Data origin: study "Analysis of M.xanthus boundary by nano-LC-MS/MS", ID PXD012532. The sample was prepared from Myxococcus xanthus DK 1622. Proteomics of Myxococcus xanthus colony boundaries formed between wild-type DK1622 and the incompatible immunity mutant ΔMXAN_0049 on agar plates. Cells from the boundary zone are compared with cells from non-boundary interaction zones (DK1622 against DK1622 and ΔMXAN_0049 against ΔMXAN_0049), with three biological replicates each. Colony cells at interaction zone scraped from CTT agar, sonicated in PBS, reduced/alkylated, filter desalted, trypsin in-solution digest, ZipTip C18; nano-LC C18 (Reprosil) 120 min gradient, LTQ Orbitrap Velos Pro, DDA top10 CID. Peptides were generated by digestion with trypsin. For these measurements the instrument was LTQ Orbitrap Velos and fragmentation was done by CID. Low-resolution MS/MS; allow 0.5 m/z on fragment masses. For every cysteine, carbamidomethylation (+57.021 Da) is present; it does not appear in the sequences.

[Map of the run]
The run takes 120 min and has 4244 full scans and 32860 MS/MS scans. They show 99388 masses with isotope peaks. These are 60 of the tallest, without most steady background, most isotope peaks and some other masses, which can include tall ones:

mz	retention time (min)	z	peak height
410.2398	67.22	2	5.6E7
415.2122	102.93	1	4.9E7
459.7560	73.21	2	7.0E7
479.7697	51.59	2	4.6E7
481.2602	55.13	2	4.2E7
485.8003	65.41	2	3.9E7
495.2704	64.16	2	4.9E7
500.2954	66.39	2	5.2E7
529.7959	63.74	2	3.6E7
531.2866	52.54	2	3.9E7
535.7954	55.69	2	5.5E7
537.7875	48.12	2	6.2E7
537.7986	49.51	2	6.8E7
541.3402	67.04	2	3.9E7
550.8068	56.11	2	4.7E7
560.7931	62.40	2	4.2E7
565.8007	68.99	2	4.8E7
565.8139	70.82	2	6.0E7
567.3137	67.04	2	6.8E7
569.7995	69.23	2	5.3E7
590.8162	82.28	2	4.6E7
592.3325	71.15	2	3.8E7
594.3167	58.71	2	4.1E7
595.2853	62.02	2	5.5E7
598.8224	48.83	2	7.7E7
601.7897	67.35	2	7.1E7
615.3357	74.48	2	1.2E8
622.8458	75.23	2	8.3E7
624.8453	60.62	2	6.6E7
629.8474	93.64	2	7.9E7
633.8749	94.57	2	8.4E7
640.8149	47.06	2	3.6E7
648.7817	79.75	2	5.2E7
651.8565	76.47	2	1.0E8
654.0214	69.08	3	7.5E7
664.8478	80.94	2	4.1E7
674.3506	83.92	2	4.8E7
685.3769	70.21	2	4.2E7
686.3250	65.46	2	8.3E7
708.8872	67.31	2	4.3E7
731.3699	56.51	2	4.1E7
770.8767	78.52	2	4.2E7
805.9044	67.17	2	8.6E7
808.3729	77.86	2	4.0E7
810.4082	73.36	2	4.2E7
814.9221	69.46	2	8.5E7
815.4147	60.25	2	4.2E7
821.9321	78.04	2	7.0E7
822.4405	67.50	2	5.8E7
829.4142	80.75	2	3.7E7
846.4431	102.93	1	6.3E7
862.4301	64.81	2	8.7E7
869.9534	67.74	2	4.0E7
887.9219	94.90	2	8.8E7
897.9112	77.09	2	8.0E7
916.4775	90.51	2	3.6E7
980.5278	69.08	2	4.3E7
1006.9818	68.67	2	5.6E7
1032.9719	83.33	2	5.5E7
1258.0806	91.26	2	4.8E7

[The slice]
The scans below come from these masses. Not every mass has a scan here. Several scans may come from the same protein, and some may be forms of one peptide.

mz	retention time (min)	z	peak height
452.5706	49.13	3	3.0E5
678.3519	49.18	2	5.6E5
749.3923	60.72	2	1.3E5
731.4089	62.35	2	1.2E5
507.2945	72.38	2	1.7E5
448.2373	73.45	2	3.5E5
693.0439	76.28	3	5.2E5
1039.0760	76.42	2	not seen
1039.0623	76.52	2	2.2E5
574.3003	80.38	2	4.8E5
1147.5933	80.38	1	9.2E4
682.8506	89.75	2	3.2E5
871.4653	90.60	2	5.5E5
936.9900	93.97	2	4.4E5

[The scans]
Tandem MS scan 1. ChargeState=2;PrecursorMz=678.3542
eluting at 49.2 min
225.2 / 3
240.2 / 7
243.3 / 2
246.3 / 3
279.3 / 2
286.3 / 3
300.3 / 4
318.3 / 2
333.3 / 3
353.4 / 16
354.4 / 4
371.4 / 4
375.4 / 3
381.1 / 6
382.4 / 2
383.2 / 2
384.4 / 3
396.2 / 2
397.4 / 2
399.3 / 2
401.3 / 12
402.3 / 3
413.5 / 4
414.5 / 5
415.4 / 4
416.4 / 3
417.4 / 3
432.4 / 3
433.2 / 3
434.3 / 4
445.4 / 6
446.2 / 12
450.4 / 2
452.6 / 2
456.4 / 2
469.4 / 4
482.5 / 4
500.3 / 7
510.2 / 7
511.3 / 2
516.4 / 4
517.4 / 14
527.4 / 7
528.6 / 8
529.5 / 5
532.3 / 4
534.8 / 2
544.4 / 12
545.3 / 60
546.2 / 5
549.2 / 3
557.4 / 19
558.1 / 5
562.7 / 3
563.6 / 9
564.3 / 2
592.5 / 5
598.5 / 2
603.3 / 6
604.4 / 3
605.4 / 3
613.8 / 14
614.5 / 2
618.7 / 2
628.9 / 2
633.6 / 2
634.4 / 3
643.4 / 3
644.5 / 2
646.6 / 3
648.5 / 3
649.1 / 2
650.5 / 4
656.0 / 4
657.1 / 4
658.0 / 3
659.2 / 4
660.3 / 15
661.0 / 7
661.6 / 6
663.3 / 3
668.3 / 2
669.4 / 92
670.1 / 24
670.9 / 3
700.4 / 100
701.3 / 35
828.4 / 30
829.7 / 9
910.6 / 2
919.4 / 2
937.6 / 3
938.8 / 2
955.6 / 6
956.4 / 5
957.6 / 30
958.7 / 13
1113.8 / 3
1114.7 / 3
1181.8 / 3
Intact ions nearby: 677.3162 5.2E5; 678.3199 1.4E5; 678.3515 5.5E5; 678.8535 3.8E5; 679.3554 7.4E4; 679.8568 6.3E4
Candidates, best first: {"ELGVEKPAMPER": "very high"}
From: Propionate 3-nitronate monooxygenase (MXAN_2267, Q1DA35)
Peak assignments:
m/z 401.3: y3
m/z 532.3: y4
m/z 603.3: y5
m/z 700.4: y6
m/z 828.4: y7
m/z 957.6: y8
m/z 1113.8: y10
m/z 557.4: y10(2+)
m/z 613.8: y11(2+)
m/z 243.3: b2
m/z 300.3: b3
m/z 399.3: b4
m/z 528.6: b5
m/z 955.6: b9
m/z 225.2: b2-18
m/z 510.2: b5-18
m/z 937.6: b9-18
m/z 500.3: a5
m/z 669.4: precursor-18(2+)
m/z 402.3: y3 13C
m/z 511.3: b5-18 13C
m/z 604.4: y5 13C
m/z 701.3: y6 13C
m/z 958.7: y8 13C

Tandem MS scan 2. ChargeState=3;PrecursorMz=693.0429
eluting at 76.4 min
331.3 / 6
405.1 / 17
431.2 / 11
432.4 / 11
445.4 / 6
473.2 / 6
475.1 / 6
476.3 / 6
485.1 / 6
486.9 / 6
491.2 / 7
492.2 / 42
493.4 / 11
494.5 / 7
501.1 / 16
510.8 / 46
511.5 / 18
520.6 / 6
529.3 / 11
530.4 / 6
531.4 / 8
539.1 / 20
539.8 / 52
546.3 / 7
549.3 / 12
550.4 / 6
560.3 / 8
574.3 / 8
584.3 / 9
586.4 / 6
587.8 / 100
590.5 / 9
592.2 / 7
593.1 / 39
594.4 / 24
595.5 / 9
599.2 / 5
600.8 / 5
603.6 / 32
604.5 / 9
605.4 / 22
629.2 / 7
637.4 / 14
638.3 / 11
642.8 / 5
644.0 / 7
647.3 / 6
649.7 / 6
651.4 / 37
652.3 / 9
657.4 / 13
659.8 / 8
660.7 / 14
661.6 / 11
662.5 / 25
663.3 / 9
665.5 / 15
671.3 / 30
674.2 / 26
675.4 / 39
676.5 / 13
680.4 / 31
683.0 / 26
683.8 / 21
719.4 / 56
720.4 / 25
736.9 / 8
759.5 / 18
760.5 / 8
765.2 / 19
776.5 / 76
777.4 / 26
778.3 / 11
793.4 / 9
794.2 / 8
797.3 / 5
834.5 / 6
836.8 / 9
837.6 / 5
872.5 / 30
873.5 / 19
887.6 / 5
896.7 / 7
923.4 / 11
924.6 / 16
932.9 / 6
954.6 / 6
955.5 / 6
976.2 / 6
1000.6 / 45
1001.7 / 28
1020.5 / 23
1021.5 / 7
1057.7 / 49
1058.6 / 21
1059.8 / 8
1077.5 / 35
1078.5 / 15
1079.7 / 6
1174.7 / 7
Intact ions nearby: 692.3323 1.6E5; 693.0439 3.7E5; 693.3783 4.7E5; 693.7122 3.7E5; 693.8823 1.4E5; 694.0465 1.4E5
Candidates, best first: {"LGIQHPIIQGPFGGGLSTER": "very high"}
From: Propionate 3-nitronate monooxygenase (MXAN_2267, Q1DA35)
Peak assignments:
m/z 405.1: y3
m/z 492.2: y4
m/z 605.4: y5
m/z 662.5: y6
m/z 719.4: y7
m/z 776.5: y8
m/z 923.4: y9
m/z 1020.5: y10
m/z 510.8: y10(2+)
m/z 1077.5: y11
m/z 603.6: y12(2+)
m/z 659.8: y13(2+)
m/z 765.2: y15(2+)
m/z 549.3: b5
m/z 759.5: b7
m/z 872.5: b8
m/z 1000.6: b9
m/z 501.1: b9(2+)
m/z 1057.7: b10
m/z 529.3: b10(2+)
m/z 651.4: b12(2+)
m/z 680.4: b13(2+)
m/z 736.9: b15(2+)
m/z 793.4: b16(2+)
m/z 887.6: b18(2+)
m/z 493.4: y4 13C
m/z 663.3: y6 13C
m/z 720.4: y7 13C
m/z 760.5: b7 13C
m/z 777.4: y8 13C
m/z 873.5: b8 13C
m/z 1001.7: b9 13C
m/z 1021.5: y10 13C
m/z 1058.6: b10 13C
m/z 1078.5: y11 13C

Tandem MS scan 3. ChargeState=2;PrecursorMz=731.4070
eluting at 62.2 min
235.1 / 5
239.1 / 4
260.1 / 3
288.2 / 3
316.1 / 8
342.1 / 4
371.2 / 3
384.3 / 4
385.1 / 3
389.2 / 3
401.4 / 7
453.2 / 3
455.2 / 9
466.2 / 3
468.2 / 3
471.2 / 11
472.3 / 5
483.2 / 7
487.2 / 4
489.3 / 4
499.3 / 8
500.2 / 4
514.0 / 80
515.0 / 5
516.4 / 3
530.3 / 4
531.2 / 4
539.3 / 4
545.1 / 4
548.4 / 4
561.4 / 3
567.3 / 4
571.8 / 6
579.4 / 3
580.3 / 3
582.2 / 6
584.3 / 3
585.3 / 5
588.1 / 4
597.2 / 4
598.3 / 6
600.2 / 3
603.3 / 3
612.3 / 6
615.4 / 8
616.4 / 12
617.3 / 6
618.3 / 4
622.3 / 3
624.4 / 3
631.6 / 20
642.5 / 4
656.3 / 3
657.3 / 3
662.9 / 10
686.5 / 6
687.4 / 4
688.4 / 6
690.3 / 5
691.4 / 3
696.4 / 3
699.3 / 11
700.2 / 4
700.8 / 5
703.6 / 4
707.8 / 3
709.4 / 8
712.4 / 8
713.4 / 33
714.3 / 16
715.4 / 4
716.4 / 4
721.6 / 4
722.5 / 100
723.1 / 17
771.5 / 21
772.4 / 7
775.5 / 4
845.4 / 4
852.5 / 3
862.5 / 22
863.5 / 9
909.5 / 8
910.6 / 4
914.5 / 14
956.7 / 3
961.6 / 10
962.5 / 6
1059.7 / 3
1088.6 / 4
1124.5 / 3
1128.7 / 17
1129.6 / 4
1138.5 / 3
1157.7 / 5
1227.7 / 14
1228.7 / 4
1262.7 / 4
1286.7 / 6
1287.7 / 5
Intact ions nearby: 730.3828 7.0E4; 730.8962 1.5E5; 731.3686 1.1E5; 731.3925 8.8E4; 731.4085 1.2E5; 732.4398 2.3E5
Candidates, best first: {"HPVTLPAEELTVR": "very high"}
From: RNA polymerase-associated protein RapA (MXAN_0737, Q1DEC0)
Peak assignments:
m/z 914.5: y8
m/z 514.0: y9(2+)
m/z 1128.7: y10
m/z 1227.7: y11
m/z 662.9: y12(2+)
m/z 235.1: b2
m/z 548.4: b5
m/z 716.4: b7
m/z 845.4: b8
m/z 471.2: y4-17
m/z 316.1: b3-18
m/z 530.3: b5-18
m/z 722.5: precursor-18(2+)
m/z 472.3: y4-17 13C
m/z 1129.6: y10 13C
m/z 1228.7: y11 13C

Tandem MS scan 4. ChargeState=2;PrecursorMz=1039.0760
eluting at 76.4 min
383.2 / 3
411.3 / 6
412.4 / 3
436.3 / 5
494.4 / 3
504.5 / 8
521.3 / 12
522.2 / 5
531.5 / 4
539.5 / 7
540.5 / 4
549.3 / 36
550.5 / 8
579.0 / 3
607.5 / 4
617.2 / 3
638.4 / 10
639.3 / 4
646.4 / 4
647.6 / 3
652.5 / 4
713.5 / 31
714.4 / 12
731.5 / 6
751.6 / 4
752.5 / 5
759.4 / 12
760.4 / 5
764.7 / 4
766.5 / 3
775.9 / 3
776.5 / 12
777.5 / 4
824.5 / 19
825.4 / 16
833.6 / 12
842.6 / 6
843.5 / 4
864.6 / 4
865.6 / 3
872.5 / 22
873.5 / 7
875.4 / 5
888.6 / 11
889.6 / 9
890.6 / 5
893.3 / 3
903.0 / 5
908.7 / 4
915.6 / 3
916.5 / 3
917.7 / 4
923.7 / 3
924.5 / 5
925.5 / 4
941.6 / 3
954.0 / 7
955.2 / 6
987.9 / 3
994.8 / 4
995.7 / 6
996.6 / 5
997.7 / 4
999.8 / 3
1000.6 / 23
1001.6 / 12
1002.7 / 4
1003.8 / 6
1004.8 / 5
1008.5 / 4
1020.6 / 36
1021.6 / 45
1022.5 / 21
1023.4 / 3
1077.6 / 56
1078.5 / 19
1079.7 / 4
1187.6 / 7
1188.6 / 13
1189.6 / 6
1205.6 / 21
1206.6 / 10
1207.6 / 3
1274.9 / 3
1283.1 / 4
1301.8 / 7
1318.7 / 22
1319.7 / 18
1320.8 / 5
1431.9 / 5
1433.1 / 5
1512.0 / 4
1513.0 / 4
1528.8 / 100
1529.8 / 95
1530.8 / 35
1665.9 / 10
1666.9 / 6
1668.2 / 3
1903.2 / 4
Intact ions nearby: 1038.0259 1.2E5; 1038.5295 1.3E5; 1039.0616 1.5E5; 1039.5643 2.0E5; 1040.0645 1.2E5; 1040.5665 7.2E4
The same neutral mass as scan 2, at another charge and at about the same time. Recurring here: scan 2's b5, b7, b8, b9, y8, y10 and y11.
Candidates, best first: {"LGIQHPIIQGPFGGGLSTER": "high"}
From: Propionate 3-nitronate monooxygenase (MXAN_2267, Q1DA35)
Peak assignments:
m/z 776.5: y8
m/z 1020.6: y10
m/z 1077.6: y11
m/z 1205.6: y12
m/z 1318.7: y13
m/z 1431.9: y14
m/z 1528.8: y15
m/z 1665.9: y16
m/z 833.6: y16(2+)
m/z 549.3: b5
m/z 646.4: b6
m/z 759.4: b7
m/z 872.5: b8
m/z 1000.6: b9
m/z 1301.8: b12
m/z 1187.6: y12-18
m/z 1188.6: y12-17
m/z 824.5: y16-18(2+)
m/z 888.6: y17-18(2+)
m/z 521.3: a5
m/z 731.5: a7
m/z 760.4: b7 13C
m/z 777.5: y8 13C
m/z 873.5: b8 13C
m/z 1001.6: b9 13C
m/z 1078.5: y11 13C
m/z 1189.6: y12-17 13C
m/z 1206.6: y12 13C
m/z 1319.7: y13 13C
m/z 1433.1: y14 13C
m/z 1529.8: y15 13C
m/z 1666.9: y16 13C

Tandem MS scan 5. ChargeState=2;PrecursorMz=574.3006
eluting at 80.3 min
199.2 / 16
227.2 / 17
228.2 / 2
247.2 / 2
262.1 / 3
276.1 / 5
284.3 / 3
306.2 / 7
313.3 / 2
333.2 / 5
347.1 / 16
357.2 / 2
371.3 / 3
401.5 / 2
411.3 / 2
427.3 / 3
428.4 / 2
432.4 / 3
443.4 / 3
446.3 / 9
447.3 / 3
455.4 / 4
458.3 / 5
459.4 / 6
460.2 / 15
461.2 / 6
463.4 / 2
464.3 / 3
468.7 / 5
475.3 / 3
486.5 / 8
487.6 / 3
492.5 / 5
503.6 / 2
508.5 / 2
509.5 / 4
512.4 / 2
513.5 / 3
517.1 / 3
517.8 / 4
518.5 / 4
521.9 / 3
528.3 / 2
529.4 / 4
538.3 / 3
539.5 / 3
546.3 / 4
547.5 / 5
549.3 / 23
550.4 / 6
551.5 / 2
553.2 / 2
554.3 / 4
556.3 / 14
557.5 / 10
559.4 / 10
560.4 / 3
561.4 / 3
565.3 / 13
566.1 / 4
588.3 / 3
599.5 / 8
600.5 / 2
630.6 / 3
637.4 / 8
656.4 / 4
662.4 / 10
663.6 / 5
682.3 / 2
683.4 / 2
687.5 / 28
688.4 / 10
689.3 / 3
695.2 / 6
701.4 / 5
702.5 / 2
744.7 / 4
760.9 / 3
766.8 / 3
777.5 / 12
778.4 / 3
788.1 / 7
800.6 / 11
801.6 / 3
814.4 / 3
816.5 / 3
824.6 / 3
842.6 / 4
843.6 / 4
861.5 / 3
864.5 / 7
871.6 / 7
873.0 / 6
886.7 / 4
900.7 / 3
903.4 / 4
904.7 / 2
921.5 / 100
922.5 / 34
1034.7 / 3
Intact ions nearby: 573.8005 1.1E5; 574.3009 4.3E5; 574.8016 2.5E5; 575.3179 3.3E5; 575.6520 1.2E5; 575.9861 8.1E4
Candidates, best first: {"CDALGALLASR selected as M+1": "very high"}
From: RNA polymerase-associated protein RapA (MXAN_0737, Q1DEC0)
Peak assignments:
m/z 262.1: y2
m/z 333.2: y3
m/z 446.3: y4
m/z 559.4: y5
m/z 687.5: y7
m/z 800.6: y8
m/z 871.6: y9
m/z 276.1: b2
m/z 347.1: b3
m/z 460.2: b4
m/z 588.3: b6
m/z 701.4: b7
m/z 814.4: b8
m/z 447.3: y4 13C
m/z 461.2: b4 13C
m/z 560.4: y5 13C
m/z 688.4: y7 13C
m/z 702.5: b7 13C
m/z 801.6: y8 13C

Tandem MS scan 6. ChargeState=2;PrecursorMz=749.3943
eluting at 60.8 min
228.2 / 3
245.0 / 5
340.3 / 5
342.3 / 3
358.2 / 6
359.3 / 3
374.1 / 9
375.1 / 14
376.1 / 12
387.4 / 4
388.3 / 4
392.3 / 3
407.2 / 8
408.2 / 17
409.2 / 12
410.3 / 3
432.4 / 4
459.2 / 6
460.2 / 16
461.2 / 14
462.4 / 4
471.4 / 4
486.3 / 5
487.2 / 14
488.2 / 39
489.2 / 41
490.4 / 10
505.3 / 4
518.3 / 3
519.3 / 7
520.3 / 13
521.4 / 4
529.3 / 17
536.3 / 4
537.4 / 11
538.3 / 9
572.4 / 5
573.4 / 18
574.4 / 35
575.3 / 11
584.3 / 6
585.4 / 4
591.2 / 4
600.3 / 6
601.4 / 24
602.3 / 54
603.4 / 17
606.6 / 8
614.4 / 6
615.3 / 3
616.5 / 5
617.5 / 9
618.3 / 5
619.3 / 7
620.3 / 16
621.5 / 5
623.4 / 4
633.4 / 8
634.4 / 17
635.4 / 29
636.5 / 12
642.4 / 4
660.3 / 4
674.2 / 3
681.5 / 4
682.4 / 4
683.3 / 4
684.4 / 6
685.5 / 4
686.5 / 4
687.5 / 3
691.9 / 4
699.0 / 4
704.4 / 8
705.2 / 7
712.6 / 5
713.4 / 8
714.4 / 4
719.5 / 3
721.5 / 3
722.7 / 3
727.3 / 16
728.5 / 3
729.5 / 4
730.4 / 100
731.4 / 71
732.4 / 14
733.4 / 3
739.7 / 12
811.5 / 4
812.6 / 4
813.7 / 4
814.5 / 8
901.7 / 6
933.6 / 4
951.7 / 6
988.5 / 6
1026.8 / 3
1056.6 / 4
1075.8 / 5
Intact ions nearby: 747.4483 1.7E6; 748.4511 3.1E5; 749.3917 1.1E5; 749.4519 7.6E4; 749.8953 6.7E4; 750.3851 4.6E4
Candidates, best first: {"FSTSSSSATLPTALK": "very low"}
From: Sodium:dicarboxylate symporter family protein (MXAN_2403, Q1D9Q0), if the peptide is right
Peak assignments:
m/z 432.4: y4
m/z 529.3: y5
m/z 642.4: y6
m/z 814.5: y8
m/z 901.7: y9
m/z 684.4: b7
m/z 727.3: a8

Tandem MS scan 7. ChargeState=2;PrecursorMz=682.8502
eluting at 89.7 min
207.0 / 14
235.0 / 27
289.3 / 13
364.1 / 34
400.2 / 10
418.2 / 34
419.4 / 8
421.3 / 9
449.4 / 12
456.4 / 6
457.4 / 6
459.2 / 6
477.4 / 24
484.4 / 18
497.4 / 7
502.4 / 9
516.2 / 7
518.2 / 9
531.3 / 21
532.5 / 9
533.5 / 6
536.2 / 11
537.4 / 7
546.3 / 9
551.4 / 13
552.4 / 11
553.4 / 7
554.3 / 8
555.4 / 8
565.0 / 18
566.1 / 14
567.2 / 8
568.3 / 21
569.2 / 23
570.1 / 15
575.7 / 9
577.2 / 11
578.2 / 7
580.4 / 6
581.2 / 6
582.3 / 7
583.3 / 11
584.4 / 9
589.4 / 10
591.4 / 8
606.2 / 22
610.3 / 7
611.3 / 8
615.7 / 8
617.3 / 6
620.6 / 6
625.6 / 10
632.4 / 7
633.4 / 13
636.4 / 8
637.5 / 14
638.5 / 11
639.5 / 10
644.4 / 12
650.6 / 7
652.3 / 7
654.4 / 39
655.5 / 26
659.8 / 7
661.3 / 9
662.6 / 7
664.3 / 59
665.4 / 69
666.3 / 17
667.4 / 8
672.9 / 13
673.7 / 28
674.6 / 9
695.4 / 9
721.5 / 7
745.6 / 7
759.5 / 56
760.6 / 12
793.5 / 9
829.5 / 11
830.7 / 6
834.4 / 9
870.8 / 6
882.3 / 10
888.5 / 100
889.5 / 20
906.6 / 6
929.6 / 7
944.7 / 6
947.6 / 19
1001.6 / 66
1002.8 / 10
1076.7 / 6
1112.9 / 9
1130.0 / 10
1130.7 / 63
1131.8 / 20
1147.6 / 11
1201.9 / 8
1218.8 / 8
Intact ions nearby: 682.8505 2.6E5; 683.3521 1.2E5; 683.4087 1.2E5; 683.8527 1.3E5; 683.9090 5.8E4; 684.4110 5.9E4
Candidates, best first: {"YAELEDLLEAAK": "very high"}
From: RNA methyltransferase, TrmH family, group 3 (MXAN_3063, Q1D7V2)
Peak assignments:
m/z 289.3: y3
m/z 418.2: y4
m/z 531.3: y5
m/z 644.4: y6
m/z 759.5: y7
m/z 888.5: y8
m/z 1001.6: y9
m/z 1130.7: y10
m/z 235.0: b2
m/z 364.1: b3
m/z 477.4: b4
m/z 606.2: b5
m/z 721.5: b6
m/z 834.4: b7
m/z 947.6: b8
m/z 1076.7: b9
m/z 1147.6: b10
m/z 1218.8: b11
m/z 400.2: y4-18
m/z 459.2: b4-18
m/z 929.6: b8-18
m/z 207.0: a2
m/z 419.4: y4 13C
m/z 760.6: y7 13C
m/z 889.5: y8 13C
m/z 1002.8: y9 13C
m/z 1131.8: y10 13C

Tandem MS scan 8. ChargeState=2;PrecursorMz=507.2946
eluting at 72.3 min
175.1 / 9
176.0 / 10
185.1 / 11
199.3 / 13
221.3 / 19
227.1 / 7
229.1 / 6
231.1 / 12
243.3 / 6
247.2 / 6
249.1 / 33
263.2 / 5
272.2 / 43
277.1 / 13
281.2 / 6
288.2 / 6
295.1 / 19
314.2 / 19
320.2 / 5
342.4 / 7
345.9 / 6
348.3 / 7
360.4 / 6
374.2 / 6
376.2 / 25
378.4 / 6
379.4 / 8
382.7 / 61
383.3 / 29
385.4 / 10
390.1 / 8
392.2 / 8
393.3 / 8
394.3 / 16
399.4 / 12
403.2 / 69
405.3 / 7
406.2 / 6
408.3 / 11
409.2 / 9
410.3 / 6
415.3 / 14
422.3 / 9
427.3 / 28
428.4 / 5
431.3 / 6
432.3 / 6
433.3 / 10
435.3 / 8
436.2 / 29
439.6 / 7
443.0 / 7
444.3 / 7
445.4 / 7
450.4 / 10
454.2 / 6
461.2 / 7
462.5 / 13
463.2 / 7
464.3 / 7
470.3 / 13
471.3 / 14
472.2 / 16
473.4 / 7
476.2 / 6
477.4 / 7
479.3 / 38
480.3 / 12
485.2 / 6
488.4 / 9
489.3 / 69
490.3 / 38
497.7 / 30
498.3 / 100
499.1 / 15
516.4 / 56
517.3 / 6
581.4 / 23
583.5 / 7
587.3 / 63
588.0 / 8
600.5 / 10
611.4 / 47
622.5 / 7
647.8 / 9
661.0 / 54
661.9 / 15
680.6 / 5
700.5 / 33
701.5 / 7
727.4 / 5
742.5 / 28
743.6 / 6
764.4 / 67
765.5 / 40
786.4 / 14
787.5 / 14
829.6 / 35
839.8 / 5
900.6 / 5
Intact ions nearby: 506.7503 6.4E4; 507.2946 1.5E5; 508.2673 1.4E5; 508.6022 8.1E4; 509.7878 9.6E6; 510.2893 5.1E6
Candidates, best first: {"LAELALMPR": "very high"}
From: RNA polymerase-associated protein RapA (MXAN_0737, Q1DEC0)
Peak assignments:
m/z 175.1: y1
m/z 272.2: y2
m/z 403.2: y3
m/z 516.4: y4
m/z 587.3: y5
m/z 700.5: y6
m/z 829.6: y7
m/z 415.3: y7(2+)
m/z 900.6: y8
m/z 185.1: b2
m/z 314.2: b3
m/z 427.3: b4
m/z 611.4: b6
m/z 742.5: b7
m/z 428.4: b4 13C
m/z 517.3: y4 13C
m/z 701.5: y6 13C
m/z 743.6: b7 13C

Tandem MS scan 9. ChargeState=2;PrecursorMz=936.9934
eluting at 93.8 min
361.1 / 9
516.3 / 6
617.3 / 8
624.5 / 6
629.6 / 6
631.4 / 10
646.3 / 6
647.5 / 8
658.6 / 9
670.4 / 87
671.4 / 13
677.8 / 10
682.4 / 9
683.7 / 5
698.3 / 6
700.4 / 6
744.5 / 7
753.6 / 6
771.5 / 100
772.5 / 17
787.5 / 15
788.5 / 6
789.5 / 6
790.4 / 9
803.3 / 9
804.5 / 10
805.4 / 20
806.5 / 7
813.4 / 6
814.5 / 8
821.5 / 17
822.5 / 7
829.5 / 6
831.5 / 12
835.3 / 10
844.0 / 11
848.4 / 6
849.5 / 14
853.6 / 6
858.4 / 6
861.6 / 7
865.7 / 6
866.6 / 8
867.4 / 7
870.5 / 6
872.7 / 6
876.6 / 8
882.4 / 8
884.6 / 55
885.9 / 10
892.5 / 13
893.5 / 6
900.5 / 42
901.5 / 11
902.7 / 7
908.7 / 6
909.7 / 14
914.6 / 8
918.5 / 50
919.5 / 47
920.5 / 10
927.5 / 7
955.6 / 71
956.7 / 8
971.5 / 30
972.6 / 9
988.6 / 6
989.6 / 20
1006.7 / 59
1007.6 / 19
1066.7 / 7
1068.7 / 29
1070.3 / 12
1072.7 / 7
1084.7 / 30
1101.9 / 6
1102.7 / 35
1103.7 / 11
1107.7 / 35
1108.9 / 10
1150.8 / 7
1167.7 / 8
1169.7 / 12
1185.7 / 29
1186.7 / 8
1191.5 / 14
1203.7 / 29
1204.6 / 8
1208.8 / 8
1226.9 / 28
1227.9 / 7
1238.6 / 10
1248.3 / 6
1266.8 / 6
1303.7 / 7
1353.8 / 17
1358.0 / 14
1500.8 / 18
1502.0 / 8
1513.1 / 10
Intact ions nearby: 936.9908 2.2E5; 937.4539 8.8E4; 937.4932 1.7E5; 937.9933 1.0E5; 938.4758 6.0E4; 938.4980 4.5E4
Candidates, best first: {"AEDSLMGTLALTPLVADR": "very high"}
From: Propionate 3-nitronate monooxygenase (MXAN_2267, Q1DA35)
Peak assignments:
m/z 670.4: y6
m/z 771.5: y7
m/z 884.6: y8
m/z 955.6: y9
m/z 1068.7: y10
m/z 1169.7: y11
m/z 1226.9: y12
m/z 1358.0: y13
m/z 516.3: b5
m/z 647.5: b6
m/z 805.4: b8
m/z 918.5: b9
m/z 989.6: b10
m/z 1102.7: b11
m/z 1203.7: b12
m/z 866.6: y8-18
m/z 1208.8: y12-18
m/z 787.5: b8-18
m/z 900.5: b9-18
m/z 971.5: b10-18
m/z 1084.7: b11-18
m/z 1185.7: b12-18
m/z 671.4: y6 13C
m/z 772.5: y7 13C
m/z 788.5: b8-18 13C
m/z 806.5: b8 13C
m/z 901.5: b9-18 13C
m/z 956.7: y9 13C
m/z 972.6: b10-18 13C
m/z 1103.7: b11 13C
m/z 1204.6: b12 13C
m/z 1227.9: y12 13C

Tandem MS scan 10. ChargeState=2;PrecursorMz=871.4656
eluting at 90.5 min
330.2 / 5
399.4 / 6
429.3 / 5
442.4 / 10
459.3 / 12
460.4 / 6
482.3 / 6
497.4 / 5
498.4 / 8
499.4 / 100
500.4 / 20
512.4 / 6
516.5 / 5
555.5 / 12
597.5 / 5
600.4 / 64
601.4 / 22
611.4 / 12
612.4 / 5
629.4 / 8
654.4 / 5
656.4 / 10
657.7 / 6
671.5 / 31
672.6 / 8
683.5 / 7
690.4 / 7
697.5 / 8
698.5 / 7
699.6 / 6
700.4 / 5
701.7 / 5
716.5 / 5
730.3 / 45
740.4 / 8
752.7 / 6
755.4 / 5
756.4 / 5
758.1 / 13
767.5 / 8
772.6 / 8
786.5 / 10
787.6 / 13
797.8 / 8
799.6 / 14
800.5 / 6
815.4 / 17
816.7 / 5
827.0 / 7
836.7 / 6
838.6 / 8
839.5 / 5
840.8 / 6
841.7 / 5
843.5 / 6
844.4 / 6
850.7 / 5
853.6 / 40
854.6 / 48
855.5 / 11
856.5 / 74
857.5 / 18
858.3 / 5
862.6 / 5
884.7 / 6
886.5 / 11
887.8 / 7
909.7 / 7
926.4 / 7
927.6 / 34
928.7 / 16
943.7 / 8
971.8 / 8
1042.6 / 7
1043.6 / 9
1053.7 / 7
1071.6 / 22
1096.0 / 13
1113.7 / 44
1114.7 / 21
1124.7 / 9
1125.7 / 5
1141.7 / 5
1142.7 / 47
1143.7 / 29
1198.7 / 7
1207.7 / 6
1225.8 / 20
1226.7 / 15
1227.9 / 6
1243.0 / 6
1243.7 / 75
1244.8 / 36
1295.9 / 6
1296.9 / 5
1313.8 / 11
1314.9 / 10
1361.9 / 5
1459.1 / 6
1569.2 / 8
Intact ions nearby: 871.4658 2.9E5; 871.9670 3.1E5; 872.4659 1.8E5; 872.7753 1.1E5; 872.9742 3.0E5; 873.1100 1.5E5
Candidates, best first: {"TDLVSLWAGQATPNLR": "very high"}
From: Propionate 3-nitronate monooxygenase (MXAN_2267, Q1DA35)
Peak assignments:
m/z 499.4: y4
m/z 600.4: y5
m/z 671.5: y6
m/z 799.6: y7
m/z 856.5: y8
m/z 927.6: y9
m/z 1113.7: y10
m/z 1313.8: y12
m/z 330.2: b3
m/z 429.3: b4
m/z 629.4: b6
m/z 815.4: b7
m/z 886.5: b8
m/z 1071.6: b10
m/z 1142.7: b11
m/z 1243.7: b12
m/z 482.3: y4-17
m/z 654.4: y6-17
m/z 498.4: b5-18
m/z 611.4: b6-18
m/z 1053.7: b10-18
m/z 1124.7: b11-18
m/z 1225.8: b12-18
m/z 787.6: a7
m/z 1043.6: a10
m/z 862.6: precursor-18(2+)
m/z 500.4: y4 13C
m/z 601.4: y5 13C
m/z 672.6: y6 13C
m/z 800.5: y7 13C
m/z 857.5: y8 13C
m/z 928.7: y9 13C
m/z 1114.7: y10 13C
m/z 1143.7: b11 13C
m/z 1244.8: b12 13C
m/z 1314.9: y12 13C

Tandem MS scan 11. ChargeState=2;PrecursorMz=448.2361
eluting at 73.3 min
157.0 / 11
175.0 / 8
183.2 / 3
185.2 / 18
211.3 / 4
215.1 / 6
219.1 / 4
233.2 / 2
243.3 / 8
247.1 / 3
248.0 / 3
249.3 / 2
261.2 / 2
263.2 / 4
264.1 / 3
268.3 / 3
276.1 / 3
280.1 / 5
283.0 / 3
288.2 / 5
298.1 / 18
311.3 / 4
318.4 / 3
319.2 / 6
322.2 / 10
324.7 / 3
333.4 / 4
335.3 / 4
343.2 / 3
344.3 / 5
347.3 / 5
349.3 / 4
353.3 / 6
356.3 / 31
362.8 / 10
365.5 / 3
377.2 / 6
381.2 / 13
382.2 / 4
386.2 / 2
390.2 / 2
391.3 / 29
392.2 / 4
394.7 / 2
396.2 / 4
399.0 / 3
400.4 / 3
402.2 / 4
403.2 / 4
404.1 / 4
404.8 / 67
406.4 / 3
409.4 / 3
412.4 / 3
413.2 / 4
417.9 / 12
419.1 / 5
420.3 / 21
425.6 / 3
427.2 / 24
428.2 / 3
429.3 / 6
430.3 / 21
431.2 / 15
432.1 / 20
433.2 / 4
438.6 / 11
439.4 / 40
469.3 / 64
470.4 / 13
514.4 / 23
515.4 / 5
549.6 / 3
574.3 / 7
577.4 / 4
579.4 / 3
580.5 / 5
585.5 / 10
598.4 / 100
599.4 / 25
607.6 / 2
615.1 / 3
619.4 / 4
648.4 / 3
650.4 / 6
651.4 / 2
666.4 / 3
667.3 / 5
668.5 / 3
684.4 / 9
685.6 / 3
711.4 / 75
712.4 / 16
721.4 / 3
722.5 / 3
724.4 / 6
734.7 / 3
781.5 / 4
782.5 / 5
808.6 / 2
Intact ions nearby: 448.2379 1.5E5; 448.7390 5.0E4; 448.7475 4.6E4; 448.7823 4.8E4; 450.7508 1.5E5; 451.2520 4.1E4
Candidates, best first: {"SPIEFFR": "very high"}
From: Sodium:dicarboxylate symporter family protein (MXAN_2403, Q1D9Q0)
Peak assignments:
m/z 175.0: y1
m/z 322.2: y2
m/z 469.3: y3
m/z 598.4: y4
m/z 711.4: y5
m/z 356.3: y5(2+)
m/z 404.8: y6(2+)
m/z 185.2: b2
m/z 298.1: b3
m/z 427.2: b4
m/z 574.3: b5
m/z 721.4: b6
m/z 157.0: a2 or y1-18
m/z 439.4: precursor-18(2+)
m/z 428.2: b4 13C
m/z 470.4: y3 13C
m/z 599.4: y4 13C
m/z 712.4: y5 13C

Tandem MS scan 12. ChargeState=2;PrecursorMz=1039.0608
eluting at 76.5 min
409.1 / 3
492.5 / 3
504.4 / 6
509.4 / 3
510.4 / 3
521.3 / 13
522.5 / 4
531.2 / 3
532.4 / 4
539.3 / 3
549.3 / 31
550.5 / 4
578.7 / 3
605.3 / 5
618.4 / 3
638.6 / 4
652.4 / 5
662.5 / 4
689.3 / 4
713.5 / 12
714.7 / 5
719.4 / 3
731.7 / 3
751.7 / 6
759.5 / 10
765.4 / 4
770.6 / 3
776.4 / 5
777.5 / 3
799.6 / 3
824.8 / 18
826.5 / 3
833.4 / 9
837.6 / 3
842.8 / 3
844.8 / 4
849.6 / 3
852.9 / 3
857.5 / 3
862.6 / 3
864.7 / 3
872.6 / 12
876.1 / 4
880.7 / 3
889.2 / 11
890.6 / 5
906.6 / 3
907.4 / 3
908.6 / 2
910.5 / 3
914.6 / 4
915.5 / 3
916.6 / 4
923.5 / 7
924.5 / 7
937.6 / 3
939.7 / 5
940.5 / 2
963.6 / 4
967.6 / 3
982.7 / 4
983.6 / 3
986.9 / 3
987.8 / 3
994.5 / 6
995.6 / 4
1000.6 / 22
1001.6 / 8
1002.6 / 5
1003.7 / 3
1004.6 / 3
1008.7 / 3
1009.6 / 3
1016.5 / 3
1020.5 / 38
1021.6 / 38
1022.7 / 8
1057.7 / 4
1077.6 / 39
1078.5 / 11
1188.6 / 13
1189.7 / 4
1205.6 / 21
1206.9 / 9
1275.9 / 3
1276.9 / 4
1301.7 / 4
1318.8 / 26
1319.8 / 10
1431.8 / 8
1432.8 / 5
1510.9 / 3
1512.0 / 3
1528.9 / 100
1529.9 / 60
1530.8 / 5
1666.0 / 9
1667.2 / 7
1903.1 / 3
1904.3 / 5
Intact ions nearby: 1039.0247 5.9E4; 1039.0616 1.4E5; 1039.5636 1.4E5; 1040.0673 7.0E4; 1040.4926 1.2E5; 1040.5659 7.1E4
Same neutral mass as scan 2, at another charge and at about the same time. Recurring here: that scan's b9, b10, y5, y7, y8, y9, y10 and y11.
Candidates, best first: {"LGIQHPIIQGPFGGGLSTER": "very high"}
From: Propionate 3-nitronate monooxygenase (MXAN_2267, Q1DA35)
Peak assignments:
m/z 605.3: y5
m/z 719.4: y7
m/z 776.4: y8
m/z 923.5: y9
m/z 1020.5: y10
m/z 1077.6: y11
m/z 539.3: y11(2+)
m/z 1205.6: y12
m/z 1318.8: y13
m/z 1431.8: y14
m/z 1528.9: y15
m/z 1666.0: y16
m/z 833.4: y16(2+)
m/z 549.3: b5
m/z 759.5: b7
m/z 872.6: b8
m/z 1000.6: b9
m/z 1057.7: b10
m/z 1903.1: b19
m/z 1188.6: y12-17
m/z 824.8: y16-18(2+)
m/z 532.4: b5-17
m/z 521.3: a5
m/z 618.4: a6
m/z 550.5: b5 13C
m/z 777.5: y8 13C
m/z 1001.6: b9 13C
m/z 1078.5: y11 13C
m/z 1189.7: y12-17 13C
m/z 1319.8: y13 13C
m/z 1432.8: y14 13C
m/z 1529.9: y15 13C
m/z 1667.2: y16 13C

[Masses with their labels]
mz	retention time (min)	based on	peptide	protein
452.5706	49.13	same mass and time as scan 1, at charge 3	ELGVEKPAMPER	Propionate 3-nitronate monooxygenase (Q1DA35)
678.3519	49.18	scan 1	ELGVEKPAMPER	Propionate 3-nitronate monooxygenase (Q1DA35)
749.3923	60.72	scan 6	FSTSSSSATLPTALK (only a guess)	Sodium:dicarboxylate symporter family protein (Q1D9Q0), if the peptide is right
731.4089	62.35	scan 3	HPVTLPAEELTVR	RNA polymerase-associated protein RapA (Q1DEC0)
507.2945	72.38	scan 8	LAELALMPR	RNA polymerase-associated protein RapA (Q1DEC0)
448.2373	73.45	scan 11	SPIEFFR	Sodium:dicarboxylate symporter family protein (Q1D9Q0)
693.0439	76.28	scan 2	LGIQHPIIQGPFGGGLSTER	Propionate 3-nitronate monooxygenase (Q1DA35)
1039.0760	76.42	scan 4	LGIQHPIIQGPFGGGLSTER	Propionate 3-nitronate monooxygenase (Q1DA35)
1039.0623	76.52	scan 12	LGIQHPIIQGPFGGGLSTER	Propionate 3-nitronate monooxygenase (Q1DA35)
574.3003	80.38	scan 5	CDALGALLASR selected as M+1	RNA polymerase-associated protein RapA (Q1DEC0)
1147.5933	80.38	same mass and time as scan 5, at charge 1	CDALGALLASR selected as M+1	RNA polymerase-associated protein RapA (Q1DEC0)
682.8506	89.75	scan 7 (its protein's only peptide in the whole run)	YAELEDLLEAAK	RNA methyltransferase, TrmH family, group 3 (Q1D7V2) (rests on one peptide)
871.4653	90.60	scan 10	TDLVSLWAGQATPNLR	Propionate 3-nitronate monooxygenase (Q1DA35)
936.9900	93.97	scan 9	AEDSLMGTLALTPLVADR	Propionate 3-nitronate monooxygenase (Q1DA35)

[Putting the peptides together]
- Scans 1, 2, 4, 9, 10 and 12: 4 peptides of Propionate 3-nitronate monooxygenase (MXAN_2267, Q1DA35). These scans cover residues 13-32, 105-116, 197-214 and 324-339 of its 357 residues.
- Scans 3, 5 and 8: 3 peptides of RNA polymerase-associated protein RapA (MXAN_0737, Q1DEC0). These scans cover residues 149-159, 431-443 and 661-669 of its 1022 residues.